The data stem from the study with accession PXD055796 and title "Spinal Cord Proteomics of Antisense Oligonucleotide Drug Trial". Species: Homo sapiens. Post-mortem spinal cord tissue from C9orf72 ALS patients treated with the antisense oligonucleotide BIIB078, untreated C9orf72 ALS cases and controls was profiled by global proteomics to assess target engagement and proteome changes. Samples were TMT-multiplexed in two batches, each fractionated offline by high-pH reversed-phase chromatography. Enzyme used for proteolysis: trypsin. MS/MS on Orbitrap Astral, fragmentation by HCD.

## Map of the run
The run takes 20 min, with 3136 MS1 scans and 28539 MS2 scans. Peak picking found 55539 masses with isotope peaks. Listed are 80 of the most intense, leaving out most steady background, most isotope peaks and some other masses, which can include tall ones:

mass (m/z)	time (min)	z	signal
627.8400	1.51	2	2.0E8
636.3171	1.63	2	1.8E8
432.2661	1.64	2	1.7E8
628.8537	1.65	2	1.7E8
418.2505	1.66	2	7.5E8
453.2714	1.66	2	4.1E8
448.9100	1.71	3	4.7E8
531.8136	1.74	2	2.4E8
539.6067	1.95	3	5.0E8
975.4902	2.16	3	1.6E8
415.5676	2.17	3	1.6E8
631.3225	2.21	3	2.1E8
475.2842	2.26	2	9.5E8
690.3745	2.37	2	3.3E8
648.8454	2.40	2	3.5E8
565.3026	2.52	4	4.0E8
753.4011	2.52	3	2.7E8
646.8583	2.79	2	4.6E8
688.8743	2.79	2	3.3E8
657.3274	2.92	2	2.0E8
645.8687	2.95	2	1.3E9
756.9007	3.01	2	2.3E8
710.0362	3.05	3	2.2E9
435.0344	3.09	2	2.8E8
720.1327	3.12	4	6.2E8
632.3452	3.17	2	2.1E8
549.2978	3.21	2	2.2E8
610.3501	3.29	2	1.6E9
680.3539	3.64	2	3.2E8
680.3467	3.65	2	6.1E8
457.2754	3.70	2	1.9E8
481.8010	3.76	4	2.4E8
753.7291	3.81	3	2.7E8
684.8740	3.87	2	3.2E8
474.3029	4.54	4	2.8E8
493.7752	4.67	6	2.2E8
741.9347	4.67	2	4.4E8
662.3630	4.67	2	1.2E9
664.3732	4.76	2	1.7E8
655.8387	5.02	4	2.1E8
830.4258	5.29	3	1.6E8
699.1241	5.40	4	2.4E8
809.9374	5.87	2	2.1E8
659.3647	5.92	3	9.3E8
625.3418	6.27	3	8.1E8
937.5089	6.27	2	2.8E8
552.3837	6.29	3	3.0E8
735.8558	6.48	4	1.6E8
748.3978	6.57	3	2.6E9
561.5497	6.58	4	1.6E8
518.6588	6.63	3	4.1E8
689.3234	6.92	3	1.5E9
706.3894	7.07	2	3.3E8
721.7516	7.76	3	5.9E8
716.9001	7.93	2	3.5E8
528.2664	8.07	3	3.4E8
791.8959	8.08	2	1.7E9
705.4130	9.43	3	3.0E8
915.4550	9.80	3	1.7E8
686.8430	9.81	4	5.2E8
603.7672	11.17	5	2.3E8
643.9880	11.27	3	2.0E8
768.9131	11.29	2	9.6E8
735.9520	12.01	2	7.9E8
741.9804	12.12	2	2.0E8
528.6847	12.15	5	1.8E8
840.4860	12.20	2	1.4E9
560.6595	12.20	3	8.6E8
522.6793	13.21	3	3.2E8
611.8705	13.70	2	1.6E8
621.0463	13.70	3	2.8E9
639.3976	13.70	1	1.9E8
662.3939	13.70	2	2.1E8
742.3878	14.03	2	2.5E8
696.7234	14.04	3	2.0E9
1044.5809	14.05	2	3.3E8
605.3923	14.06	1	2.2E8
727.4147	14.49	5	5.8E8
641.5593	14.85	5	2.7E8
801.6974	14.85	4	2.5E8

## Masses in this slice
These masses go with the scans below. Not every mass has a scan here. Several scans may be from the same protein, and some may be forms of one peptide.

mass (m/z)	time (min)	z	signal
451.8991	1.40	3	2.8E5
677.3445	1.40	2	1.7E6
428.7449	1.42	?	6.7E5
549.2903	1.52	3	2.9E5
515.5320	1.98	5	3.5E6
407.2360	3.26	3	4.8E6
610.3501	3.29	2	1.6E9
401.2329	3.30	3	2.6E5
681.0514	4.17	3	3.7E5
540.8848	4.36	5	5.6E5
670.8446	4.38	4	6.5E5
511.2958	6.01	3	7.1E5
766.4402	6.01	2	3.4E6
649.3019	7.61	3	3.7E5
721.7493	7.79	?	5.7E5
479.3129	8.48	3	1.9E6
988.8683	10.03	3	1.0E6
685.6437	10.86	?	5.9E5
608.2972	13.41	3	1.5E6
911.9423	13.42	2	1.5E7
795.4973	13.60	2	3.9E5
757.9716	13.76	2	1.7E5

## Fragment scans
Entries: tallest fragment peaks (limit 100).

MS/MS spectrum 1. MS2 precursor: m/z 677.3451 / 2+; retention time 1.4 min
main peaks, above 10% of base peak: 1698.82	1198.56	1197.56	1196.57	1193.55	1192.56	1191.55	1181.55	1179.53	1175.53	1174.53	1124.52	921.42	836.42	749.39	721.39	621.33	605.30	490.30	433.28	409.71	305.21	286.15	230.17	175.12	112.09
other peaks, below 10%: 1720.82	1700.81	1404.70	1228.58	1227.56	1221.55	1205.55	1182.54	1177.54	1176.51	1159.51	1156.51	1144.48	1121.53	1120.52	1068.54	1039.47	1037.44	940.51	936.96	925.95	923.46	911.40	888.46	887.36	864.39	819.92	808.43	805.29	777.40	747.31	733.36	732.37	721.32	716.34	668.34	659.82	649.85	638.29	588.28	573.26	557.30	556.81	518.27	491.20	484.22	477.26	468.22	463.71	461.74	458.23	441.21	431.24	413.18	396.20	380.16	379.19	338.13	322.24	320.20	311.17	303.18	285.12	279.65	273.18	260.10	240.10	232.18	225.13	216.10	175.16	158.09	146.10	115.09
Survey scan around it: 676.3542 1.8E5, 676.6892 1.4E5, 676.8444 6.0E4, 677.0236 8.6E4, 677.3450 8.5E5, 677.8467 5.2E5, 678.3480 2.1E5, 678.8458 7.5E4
Call: [+304.2071]-QGMQSSQQR (prob. 99%)
Protein: V-type proton ATPase subunit G 2 (ATP6V1G2, O95670)
Peak identities:
175.12,y1
303.18,y2
431.24,y3
518.27,y4
605.30,y5
733.36,y6
864.39,y7
921.42,y8
433.28,b1
490.30,b2
621.33,b3
749.39,b4
836.42,b5
923.46,b6
158.09,y1-NH3
286.15,y2-NH3
588.28,y5-NH3
716.34,y6-NH3
732.37,b4-NH3
721.39,a4
808.43,a5
668.34,precursor-H2O²⁺
112.09,imm(R-NH3)
305.21,whole tag

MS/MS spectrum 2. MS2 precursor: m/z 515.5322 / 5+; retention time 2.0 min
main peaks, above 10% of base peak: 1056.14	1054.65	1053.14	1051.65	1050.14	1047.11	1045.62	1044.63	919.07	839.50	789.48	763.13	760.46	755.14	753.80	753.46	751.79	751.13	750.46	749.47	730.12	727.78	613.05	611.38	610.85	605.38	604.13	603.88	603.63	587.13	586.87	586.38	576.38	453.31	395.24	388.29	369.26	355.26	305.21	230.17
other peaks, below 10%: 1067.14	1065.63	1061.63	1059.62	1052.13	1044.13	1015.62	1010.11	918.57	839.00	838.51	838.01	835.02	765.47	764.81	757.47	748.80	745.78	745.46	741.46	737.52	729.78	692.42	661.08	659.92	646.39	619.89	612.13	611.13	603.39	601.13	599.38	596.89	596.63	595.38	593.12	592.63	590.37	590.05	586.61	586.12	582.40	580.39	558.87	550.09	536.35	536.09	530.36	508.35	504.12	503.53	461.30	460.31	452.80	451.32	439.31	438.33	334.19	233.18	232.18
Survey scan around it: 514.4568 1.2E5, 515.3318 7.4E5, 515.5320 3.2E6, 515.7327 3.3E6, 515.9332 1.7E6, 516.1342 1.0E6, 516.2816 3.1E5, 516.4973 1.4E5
Call: [+304.2071]-K[+304.2071]PAPPRPK[+304.2071]PPSGK[+304.2071] (prob. 90%)
Protein: Epidermal growth factor receptor substrate 15-like 1 (EPS15L1, Q9UBC2)
Peak identities:
451.32,y1
508.35,y2
595.38,y3
692.42,y4
789.48,y5
395.24,y5²⁺
659.92,y7²⁺
835.02,y10²⁺
919.07,y12²⁺
613.05,y12³⁺
737.52,b1
369.26,b1²⁺
453.31,b3²⁺
619.89,b6-NH3²⁺
305.21,whole tag

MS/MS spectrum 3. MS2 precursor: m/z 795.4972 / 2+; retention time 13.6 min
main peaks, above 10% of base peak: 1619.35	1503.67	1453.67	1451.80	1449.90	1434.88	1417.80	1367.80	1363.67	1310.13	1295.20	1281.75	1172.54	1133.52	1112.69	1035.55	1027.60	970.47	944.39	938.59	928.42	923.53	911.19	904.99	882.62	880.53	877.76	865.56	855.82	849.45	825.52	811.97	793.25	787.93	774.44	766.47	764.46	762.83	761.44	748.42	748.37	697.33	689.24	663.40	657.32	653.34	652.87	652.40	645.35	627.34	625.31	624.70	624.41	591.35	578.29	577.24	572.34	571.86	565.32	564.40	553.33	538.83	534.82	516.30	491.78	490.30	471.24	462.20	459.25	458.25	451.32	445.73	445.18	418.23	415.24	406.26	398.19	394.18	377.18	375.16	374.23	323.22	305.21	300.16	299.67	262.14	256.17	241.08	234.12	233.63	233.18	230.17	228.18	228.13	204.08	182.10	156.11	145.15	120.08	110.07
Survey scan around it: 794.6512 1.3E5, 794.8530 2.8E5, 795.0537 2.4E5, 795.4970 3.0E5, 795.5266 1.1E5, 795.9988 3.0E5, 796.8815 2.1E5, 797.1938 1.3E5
Call: [+304.2071]-TFVLNFIK[+304.2071] (prob. 90%)
Protein: Vitamin K-dependent protein C (PROC, P04070)
Peak identities:
451.32,y1
564.40,y2
825.52,y4
938.59,y5
406.26,b1
553.33,b2
652.40,b3
624.41,a3
120.08,imm(F)
305.21,whole tag

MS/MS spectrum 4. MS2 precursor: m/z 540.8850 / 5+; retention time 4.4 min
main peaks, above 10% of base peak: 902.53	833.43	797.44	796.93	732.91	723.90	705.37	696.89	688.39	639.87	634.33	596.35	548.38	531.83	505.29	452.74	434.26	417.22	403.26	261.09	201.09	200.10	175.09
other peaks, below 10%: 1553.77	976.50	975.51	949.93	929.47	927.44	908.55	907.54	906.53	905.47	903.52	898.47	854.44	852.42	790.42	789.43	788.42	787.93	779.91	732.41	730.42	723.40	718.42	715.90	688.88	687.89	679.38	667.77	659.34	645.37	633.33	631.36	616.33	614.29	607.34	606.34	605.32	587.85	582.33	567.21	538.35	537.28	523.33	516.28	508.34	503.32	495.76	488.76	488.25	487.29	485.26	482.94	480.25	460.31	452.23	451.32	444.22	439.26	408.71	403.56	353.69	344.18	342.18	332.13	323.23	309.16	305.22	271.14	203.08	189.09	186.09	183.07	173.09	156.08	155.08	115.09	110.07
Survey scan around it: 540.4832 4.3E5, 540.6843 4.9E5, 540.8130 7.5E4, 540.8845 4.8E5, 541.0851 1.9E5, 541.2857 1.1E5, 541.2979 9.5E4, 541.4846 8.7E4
Call: [+304.2071]-EAEAQAAMEANSEGSLTRPK[+304.2071] isolated at M+2 (prob. 99%)
Protein: Complexin-1 (CPLX1, O14810)
Peak identities:
451.32,y1
548.38,y2
403.26,y4²⁺
503.32,y6²⁺
531.83,y7²⁺
596.35,y8²⁺
639.87,y9²⁺
696.89,y10²⁺
732.41,y11²⁺
796.93,y12²⁺
434.26,b1
505.29,b2
634.33,b3
705.37,b4
833.43,b5
975.51,b7
587.85,y8-NH3²⁺
631.36,y9-NH3²⁺
687.89,y10-H2O²⁺
688.39,y10-NH3²⁺
723.40,y11-H2O²⁺
723.90,y11-NH3²⁺
787.93,y12-H2O²⁺
788.42,y12-NH3²⁺
487.29,b2-H2O
616.33,b3-H2O
606.34,a3
173.09,internal AE-CO
175.09,internal AM-CO
183.07,internal AE-H2O
186.09,internal AN
200.10,internal AQ
201.09,internal AE
203.08,internal AM
261.09,internal ME
271.14,internal AQA
332.13,internal AME
342.18,internal AQAA
305.22,whole tag
732.91,y11²⁺ M+1
976.50,b7 M+1

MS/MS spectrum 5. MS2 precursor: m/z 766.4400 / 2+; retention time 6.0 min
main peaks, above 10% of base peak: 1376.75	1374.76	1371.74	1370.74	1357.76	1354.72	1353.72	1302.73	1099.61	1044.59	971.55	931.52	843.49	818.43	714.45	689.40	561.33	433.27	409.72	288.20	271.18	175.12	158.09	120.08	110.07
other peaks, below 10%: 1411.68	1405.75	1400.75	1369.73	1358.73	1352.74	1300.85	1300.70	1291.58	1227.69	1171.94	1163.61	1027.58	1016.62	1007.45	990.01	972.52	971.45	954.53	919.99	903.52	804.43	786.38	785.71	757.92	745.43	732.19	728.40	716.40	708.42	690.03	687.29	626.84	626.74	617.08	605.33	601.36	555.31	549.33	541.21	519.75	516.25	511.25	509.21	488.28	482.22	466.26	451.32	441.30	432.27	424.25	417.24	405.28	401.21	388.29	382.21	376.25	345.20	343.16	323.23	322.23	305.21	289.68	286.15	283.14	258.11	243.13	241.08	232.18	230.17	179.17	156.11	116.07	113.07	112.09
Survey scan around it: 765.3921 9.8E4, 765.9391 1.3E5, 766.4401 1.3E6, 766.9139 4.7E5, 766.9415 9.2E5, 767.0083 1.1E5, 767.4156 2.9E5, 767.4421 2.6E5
Call: [+304.2071]-QQQELIAELR (prob. 99%)
Protein: Formin-like protein 2 (FMNL2, Q96PY5) (or a close relative)
Peak identities:
175.12,y1
288.20,y2
417.24,y3
488.28,y4
601.36,y5
714.45,y6
843.49,y7
971.55,y8
1099.61,y9
433.27,b1
561.33,b2
689.40,b3
818.43,b4
931.52,b5
1044.59,b6
1357.76,b9
158.09,y1-NH3
271.18,y2-NH3
954.53,y8-NH3
1027.58,b6-NH3
405.28,a1
903.52,a5
757.92,precursor-NH3²⁺
112.09,imm(R-NH3)
305.21,whole tag

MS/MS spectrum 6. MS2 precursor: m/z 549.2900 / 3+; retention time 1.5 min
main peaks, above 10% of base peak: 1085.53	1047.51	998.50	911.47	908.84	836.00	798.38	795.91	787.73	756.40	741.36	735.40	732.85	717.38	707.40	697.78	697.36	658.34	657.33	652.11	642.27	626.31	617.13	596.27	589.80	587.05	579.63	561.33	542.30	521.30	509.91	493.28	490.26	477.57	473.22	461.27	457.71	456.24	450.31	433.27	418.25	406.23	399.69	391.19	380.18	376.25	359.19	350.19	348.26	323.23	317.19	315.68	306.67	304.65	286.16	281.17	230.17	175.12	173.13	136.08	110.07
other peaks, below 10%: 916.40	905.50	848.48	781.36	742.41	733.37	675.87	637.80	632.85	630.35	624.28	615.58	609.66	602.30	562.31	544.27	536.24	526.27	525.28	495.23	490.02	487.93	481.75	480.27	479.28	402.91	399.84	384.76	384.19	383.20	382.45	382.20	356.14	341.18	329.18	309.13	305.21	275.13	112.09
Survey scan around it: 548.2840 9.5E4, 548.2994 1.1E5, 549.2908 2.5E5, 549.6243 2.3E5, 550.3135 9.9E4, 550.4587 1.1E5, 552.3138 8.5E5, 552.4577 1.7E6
Call: [+304.2071]-AGQSSLGGGHVSER (prob. 99%)
Protein: Isoform 6 of PALM2-AKAP2 fusion protein (PALM2AKAP2, Q9Y2D5-8) (or a close relative)
Peak identities:
175.12,y1
391.19,y3
490.26,y4
741.36,y7
798.38,y8
399.69,y8²⁺
911.47,y9
456.24,y9²⁺
998.50,y10
1085.53,y11
376.25,b1
433.27,b2
561.33,b3
735.40,b5
848.48,b6
905.50,b7
781.36,y8-NH3
630.35,b4-H2O
717.38,b5-H2O
348.26,a1
707.40,a5
309.13,internal GGGH
110.07,imm(H)
112.09,imm(R-NH3)
305.21,whole tag

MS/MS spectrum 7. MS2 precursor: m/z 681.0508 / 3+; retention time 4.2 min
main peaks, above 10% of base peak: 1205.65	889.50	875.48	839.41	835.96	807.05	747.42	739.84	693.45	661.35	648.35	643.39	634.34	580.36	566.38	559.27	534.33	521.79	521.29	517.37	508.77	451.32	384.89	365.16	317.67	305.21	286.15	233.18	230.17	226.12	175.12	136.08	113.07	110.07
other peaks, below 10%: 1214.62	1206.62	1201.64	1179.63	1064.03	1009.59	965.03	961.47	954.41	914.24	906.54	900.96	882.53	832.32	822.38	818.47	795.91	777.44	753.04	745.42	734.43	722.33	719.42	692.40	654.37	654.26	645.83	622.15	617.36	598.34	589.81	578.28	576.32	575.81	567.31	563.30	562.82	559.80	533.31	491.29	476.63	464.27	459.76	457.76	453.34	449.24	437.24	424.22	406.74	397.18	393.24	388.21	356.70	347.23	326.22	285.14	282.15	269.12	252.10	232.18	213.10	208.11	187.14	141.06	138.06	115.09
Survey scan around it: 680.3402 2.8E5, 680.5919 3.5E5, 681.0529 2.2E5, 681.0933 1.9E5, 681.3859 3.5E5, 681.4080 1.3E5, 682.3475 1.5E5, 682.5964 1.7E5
Call: [+304.2071]-EEAIQRQ[+0.9840]STLEK[+304.2071] (prob. 80%); else [+304.2071]-EEAIQ[+0.9840]RQSTLEK[+304.2071] (prob. 5%)
Protein: Formin-like protein 2 (FMNL2, Q96PY5)
Peak identities (top candidate):
451.32,y1
580.36,y2
693.45,y3
347.23,y3²⁺
563.30,b2
634.34,b3
747.42,b4
875.48,b5
795.91,b11²⁺
719.42,a4
305.21,whole tag

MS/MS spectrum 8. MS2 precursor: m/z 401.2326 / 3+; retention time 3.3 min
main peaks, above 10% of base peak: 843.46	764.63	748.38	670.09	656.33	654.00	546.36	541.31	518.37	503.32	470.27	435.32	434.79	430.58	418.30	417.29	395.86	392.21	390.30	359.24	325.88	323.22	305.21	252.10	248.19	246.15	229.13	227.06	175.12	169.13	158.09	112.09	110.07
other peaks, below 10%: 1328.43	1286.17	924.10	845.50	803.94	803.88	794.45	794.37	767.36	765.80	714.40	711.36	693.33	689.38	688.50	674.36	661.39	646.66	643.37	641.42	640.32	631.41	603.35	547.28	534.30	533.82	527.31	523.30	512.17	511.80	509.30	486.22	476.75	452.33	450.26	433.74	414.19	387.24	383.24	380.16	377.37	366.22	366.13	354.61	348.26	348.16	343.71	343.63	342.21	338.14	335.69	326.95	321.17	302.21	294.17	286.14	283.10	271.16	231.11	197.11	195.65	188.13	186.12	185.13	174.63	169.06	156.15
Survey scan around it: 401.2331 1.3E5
Call: [+304.2071]-LQDAE[-18.0106]IAR (prob. 75%); else [+304.2071]-LQD[-18.0106]AEIAR (prob. 10%)
These differ only in where the modification sits.
Protein: Protein S100-A6 (S100A6, P06703)
Peak identities (top candidate):
175.12,y1
246.15,y2
359.24,y3
470.27,y4
541.31,y5
271.16,y5²⁺
656.33,y6
418.30,b1
546.36,b2
661.39,b3
843.46,b5
158.09,y1-NH3
229.13,y2-NH3
342.21,y3-NH3
523.30,y5-H2O
767.36,y7-NH3
643.37,b3-H2O
714.40,b4-H2O
390.30,a1
518.37,a2
185.13,internal IA
112.09,imm(R-NH3)
305.21,whole tag

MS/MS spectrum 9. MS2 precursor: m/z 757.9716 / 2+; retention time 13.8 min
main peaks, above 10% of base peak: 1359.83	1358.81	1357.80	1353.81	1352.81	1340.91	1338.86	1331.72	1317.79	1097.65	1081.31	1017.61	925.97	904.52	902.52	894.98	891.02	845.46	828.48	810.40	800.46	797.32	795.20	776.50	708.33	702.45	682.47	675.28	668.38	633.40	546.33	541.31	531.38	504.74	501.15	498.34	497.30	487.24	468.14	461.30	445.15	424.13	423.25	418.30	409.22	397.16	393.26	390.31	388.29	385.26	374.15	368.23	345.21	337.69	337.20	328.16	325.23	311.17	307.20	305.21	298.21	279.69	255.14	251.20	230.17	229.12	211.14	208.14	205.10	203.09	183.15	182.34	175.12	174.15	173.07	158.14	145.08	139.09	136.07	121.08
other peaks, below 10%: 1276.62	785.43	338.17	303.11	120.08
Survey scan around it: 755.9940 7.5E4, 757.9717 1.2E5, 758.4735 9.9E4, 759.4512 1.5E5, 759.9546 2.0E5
Call: [+304.2071]-LIGNMALLPIR (prob. 99%)
Protein: Actin-related protein 2/3 complex subunit 3 (ARPC3, O15145)
Peak identities:
175.12,y1
385.26,y3
498.34,y4
682.47,y6
1097.65,y10
418.30,b1
531.38,b2
702.45,b4
904.52,b6
1017.61,b7
368.23,y3-NH3
390.31,a1
305.21,whole tag

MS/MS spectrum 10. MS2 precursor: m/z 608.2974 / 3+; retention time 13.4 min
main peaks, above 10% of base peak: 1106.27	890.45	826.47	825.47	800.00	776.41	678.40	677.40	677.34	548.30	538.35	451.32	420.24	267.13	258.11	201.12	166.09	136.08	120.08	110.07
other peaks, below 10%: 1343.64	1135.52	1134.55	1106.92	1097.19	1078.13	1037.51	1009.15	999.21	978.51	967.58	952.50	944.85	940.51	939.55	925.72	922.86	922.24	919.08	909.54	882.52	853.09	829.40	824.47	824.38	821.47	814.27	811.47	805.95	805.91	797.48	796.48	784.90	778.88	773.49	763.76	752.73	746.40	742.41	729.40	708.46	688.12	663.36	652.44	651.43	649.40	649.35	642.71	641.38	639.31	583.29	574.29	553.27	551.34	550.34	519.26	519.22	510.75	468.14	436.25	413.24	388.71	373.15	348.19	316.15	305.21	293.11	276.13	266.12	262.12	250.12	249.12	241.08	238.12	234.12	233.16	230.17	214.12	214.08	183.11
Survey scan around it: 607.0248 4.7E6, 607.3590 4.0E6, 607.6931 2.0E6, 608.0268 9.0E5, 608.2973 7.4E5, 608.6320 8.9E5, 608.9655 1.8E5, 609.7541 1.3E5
Call: [+304.2071]-DQEVNFQEYVTF (prob. 99%)
Protein: Protein S100-A6 (S100A6, P06703)
Peak identities:
166.09,y1
267.13,y2
420.24,b1
548.30,b2
677.34,b3
776.41,b4
890.45,b5
1037.51,b6
249.12,y2-H2O
348.19,y3-H2O
649.35,a3
519.22,internal NFQE
120.08,imm(F)
136.08,imm(Y)
305.21,whole tag

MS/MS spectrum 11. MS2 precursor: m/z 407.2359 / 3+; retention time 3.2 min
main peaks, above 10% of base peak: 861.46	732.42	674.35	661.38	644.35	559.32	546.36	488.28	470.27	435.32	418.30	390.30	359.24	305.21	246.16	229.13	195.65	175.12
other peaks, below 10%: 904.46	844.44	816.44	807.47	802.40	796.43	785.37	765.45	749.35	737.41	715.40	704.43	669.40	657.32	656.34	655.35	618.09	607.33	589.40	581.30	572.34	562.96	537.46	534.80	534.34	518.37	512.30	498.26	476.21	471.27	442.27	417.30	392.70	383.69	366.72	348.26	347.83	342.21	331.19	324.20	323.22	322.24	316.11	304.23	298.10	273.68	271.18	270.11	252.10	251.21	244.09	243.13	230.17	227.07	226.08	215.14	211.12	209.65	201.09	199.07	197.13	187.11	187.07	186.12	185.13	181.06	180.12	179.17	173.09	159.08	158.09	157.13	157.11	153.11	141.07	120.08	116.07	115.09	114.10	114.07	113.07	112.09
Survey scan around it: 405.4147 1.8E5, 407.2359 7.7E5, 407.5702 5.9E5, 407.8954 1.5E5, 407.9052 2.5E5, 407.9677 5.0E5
Call: [+304.2071]-LQDAEIAR (prob. 99%)
Protein: Protein S100-A6 (S100A6, P06703)
Peak identities:
175.12,y1
246.16,y2
359.24,y3
180.12,y3²⁺
488.28,y4
559.32,y5
674.35,y6
802.40,y7
418.30,b1
546.36,b2
661.38,b3
732.42,b4
861.46,b5
157.11,y1-H2O
158.09,y1-NH3
229.13,y2-NH3
342.21,y3-NH3
470.27,y4-H2O
656.34,y6-H2O
657.32,y6-NH3
785.37,y7-NH3
392.70,y7-H2O²⁺
644.35,b3-NH3
844.44,b5-NH3
390.30,a1
518.37,a2
704.43,a4
157.13,internal IA-CO
159.08,internal DA-CO
173.09,internal AE-CO
185.13,internal IA
187.07,internal DA
201.09,internal AE
215.14,internal EI-CO
243.13,internal EI
244.09,internal QD
298.10,internal DAE-H2O
316.11,internal DAE
112.09,imm(R-NH3)
305.21,whole tag

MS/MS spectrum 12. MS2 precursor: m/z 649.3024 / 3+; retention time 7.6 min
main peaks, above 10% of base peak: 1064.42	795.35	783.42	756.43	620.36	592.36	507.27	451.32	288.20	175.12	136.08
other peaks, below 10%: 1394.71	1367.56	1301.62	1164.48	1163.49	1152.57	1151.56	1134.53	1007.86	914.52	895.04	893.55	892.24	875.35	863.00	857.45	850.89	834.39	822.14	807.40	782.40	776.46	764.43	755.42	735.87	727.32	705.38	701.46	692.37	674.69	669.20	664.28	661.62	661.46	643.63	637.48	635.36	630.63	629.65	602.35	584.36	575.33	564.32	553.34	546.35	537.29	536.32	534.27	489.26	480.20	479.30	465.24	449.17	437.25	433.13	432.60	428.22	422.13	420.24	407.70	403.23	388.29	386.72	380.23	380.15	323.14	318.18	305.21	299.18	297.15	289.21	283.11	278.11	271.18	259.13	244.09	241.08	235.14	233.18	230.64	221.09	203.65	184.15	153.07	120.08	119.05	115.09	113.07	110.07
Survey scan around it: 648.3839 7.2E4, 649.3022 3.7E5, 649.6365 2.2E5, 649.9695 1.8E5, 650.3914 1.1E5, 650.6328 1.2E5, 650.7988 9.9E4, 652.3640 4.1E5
Call: [+304.2071]-DSLYVDGD[-18.0106]C[+57.0215]TMDIR (prob. 55%); else [+304.2071]-DSLYVD[-18.0106]GDC[+57.0215]TMDIR (prob. 35%)
These differ only in where the modification sits.
Protein: Profilin-2 (PFN2, P35080)
Peak identities (top candidate):
175.12,y1
288.20,y2
403.23,y3
534.27,y4
795.35,y6
1064.42,y9
420.24,b1
507.27,b2
620.36,b3
783.42,b4
271.18,y2-NH3
489.26,b2-H2O
602.35,b3-H2O
592.36,a3
755.42,a4
643.63,precursor-NH3³⁺
136.08,imm(Y)
305.21,whole tag

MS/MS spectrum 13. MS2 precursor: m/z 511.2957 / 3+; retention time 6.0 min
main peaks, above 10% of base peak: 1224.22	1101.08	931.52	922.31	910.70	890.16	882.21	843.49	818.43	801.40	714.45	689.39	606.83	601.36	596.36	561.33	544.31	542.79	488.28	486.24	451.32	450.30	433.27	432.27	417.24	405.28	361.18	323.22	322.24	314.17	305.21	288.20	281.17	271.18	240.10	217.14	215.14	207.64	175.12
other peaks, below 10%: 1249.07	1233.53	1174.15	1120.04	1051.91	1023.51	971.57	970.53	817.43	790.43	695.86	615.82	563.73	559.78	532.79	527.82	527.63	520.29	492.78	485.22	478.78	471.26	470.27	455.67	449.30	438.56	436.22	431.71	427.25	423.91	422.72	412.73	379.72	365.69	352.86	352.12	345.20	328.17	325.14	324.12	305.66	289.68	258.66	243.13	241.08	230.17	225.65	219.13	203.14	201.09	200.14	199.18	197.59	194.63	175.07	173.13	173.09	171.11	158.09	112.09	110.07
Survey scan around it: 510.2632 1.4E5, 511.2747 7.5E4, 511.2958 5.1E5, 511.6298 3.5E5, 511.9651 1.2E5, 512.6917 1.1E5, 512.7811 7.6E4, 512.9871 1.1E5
Same neutral mass as scan 5, at another charge and at about the same time. The peaks in common include scan 5's b5, y1, y2, y3, y4, y5, y6 and y7.
Call: [+304.2071]-QQQELIAELR (prob. 99%)
Protein: Formin-like protein 2 (FMNL2, Q96PY5) (or a close relative)
Peak identities:
175.12,y1
288.20,y2
417.24,y3
488.28,y4
601.36,y5
714.45,y6
843.49,y7
433.27,b1
561.33,b2
689.39,b3
818.43,b4
931.52,b5
158.09,y1-NH3
271.18,y2-NH3
470.27,y4-H2O
471.26,y4-NH3
544.31,b2-NH3
801.40,b4-NH3
405.28,a1
790.43,a4
173.09,internal AE-CO
201.09,internal AE
215.14,internal EL-CO
243.13,internal EL
314.17,internal IAE
427.25,internal ELIA
112.09,imm(R-NH3)
305.21,whole tag

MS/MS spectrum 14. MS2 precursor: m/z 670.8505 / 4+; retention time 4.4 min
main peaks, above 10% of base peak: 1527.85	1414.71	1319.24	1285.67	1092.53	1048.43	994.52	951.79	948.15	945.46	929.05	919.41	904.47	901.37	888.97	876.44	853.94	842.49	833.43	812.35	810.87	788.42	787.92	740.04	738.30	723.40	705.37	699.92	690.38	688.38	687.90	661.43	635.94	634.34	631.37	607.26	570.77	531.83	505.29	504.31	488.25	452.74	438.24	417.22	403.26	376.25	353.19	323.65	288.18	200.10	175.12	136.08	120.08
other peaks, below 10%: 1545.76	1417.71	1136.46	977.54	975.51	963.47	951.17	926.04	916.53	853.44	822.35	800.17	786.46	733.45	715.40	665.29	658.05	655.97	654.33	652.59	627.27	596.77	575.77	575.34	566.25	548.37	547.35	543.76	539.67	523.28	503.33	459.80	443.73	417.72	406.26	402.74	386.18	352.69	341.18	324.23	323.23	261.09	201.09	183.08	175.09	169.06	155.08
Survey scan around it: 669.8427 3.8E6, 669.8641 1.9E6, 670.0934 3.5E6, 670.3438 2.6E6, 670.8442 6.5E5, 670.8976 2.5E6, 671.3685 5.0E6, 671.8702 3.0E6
Call: [+304.2071]-EAEAQAAMEANS[-18.0106]EGSLTRPK[+304.2071] (prob. 50%); else [+304.2071]-EAEAQAAMEANSE[-18.0106]GSLTRPK[+304.2071] (prob. 35%)
These differ only in where the modification sits.
Protein: Complexin-1 (CPLX1, O14810)
Peak identities (top candidate):
548.37,y2
403.26,y4²⁺
459.80,y5²⁺
503.33,y6²⁺
531.83,y7²⁺
687.90,y10²⁺
723.40,y11²⁺
787.92,y12²⁺
853.44,y13²⁺
888.97,y14²⁺
505.29,b2
634.34,b3
705.37,b4
833.43,b5
904.47,b6
975.51,b7
406.26,a1
853.94,y13²⁺ M+1

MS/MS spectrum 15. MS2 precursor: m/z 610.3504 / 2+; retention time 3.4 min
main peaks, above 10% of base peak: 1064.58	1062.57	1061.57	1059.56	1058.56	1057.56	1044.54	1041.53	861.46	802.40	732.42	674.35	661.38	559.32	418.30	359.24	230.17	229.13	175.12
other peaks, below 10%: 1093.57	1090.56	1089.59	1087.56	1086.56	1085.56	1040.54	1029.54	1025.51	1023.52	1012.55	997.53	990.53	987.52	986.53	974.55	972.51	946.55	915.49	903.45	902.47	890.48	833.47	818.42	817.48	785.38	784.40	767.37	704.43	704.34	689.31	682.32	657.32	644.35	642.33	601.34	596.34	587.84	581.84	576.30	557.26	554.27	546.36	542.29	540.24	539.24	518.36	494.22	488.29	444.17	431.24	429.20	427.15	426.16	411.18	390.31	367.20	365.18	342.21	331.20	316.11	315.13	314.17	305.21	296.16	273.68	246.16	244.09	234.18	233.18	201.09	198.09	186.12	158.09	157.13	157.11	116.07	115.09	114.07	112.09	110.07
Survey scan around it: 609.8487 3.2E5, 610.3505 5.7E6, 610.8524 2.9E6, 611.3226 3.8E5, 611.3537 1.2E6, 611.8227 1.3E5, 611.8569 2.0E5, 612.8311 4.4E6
Same neutral mass as scan 11, in a different charge state and at about the same time. Shared peaks include scan 11's b5, y1, y2, y3, y4, y5, y6 and y7.
Call: [+304.2071]-LQDAEIAR (prob. 99%)
Protein: Protein S100-A6 (S100A6, P06703)
Peak identities:
175.12,y1
246.16,y2
359.24,y3
488.29,y4
559.32,y5
674.35,y6
802.40,y7
418.30,b1
546.36,b2
661.38,b3
732.42,b4
861.46,b5
974.55,b6
157.11,y1-H2O
158.09,y1-NH3
229.13,y2-NH3
342.21,y3-NH3
542.29,y5-NH3
657.32,y6-NH3
784.40,y7-H2O
785.38,y7-NH3
644.35,b3-NH3
390.31,a1
518.36,a2
833.47,a5
946.55,a6
601.34,precursor-H2O²⁺
201.09,internal AE
244.09,internal QD
296.16,internal AEI-H2O
314.17,internal AEI
315.13,internal QDA
316.11,internal DAE
429.20,internal DAEI
444.17,internal QDAE
112.09,imm(R-NH3)
305.21,whole tag

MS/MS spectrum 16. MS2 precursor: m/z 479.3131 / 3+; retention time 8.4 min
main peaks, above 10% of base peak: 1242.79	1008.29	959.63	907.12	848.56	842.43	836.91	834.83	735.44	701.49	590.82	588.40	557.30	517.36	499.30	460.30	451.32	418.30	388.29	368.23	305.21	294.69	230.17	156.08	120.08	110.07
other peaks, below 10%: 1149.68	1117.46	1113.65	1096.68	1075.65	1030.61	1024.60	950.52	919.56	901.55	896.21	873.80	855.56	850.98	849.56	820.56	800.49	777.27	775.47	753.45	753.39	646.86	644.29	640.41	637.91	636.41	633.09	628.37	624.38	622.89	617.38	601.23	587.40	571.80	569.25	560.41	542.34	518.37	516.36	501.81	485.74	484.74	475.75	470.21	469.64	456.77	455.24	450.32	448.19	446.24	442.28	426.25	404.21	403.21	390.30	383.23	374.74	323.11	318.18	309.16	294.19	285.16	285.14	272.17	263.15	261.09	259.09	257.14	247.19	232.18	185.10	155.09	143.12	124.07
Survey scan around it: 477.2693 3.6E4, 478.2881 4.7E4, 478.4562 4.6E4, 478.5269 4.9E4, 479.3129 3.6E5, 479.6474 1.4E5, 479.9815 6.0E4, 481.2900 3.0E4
Call: [+304.2071]-LVAIFHK[+304.2071] (prob. 98%)
Protein: Protein S100-A6 (S100A6, P06703)
Peak identities:
451.32,y1
294.69,y2²⁺
735.44,y3
368.23,y3²⁺
919.56,y5
418.30,b1
517.36,b2
588.40,b3
701.49,b4
848.56,b5
390.30,a1
560.41,a3
820.56,a5
257.14,internal FH-CO
285.14,internal FH
110.07,imm(H)
120.08,imm(F)
305.21,whole tag

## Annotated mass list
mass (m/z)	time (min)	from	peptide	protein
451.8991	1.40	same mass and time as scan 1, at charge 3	[+304.2071]-QGMQSSQQR	ATP6V1G2
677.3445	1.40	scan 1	[+304.2071]-QGMQSSQQR	ATP6V1G2
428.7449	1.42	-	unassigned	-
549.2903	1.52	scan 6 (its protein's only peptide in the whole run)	[+304.2071]-AGQSSLGGGHVSER	PALM2AKAP2 (or a close relative) (rests on one peptide)
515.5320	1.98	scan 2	[+304.2071]-K[+304.2071]PAPPRPK[+304.2071]PPSGK[+304.2071]	EPS15L1
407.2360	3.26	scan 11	[+304.2071]-LQDAEIAR	S100A6
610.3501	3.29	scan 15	[+304.2071]-LQDAEIAR	S100A6
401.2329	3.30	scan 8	[+304.2071]-LQDAE[-18.0106]IAR (site uncertain)	S100A6
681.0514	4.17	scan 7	[+304.2071]-EEAIQRQ[+0.9840]STLEK[+304.2071] (uncertain)	FMNL2
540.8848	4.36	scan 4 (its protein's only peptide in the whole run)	[+304.2071]-EAEAQAAMEANSEGSLTRPK[+304.2071] isolated at M+2	CPLX1 (rests on one peptide)
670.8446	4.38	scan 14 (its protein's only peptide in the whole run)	[+304.2071]-EAEAQAAMEANS[-18.0106]EGSLTRPK[+304.2071] (site uncertain)	CPLX1 (rests on one peptide)
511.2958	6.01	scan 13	[+304.2071]-QQQELIAELR	FMNL2 (or a close relative)
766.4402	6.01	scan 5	[+304.2071]-QQQELIAELR	FMNL2 (or a close relative)
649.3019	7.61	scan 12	[+304.2071]-DSLYVDGD[-18.0106]C[+57.0215]TMDIR (site uncertain)	PFN2
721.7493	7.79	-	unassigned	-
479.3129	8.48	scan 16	[+304.2071]-LVAIFHK[+304.2071]	S100A6
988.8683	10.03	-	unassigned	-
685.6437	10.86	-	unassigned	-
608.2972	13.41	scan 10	[+304.2071]-DQEVNFQEYVTF	S100A6
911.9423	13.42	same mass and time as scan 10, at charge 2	[+304.2071]-DQEVNFQEYVTF	S100A6
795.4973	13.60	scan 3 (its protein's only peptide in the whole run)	[+304.2071]-TFVLNFIK[+304.2071]	PROC (rests on one peptide)
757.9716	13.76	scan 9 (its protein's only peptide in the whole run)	[+304.2071]-LIGNMALLPIR	ARPC3 (rests on one peptide)

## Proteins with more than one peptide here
- Scans 5, 7 and 13: 2 peptides of Formin-like protein 2 (FMNL2, Q96PY5). These scans cover residues 459-470 and 1024-1033 of its 1086 residues. 1 of the peptides could also come from a close relative.
- Scans 8, 10, 11, 15 and 16: 3 peptides of Protein S100-A6 (S100A6, P06703). These scans cover residues 12-18, 48-55 and 65-76 of its 90 residues.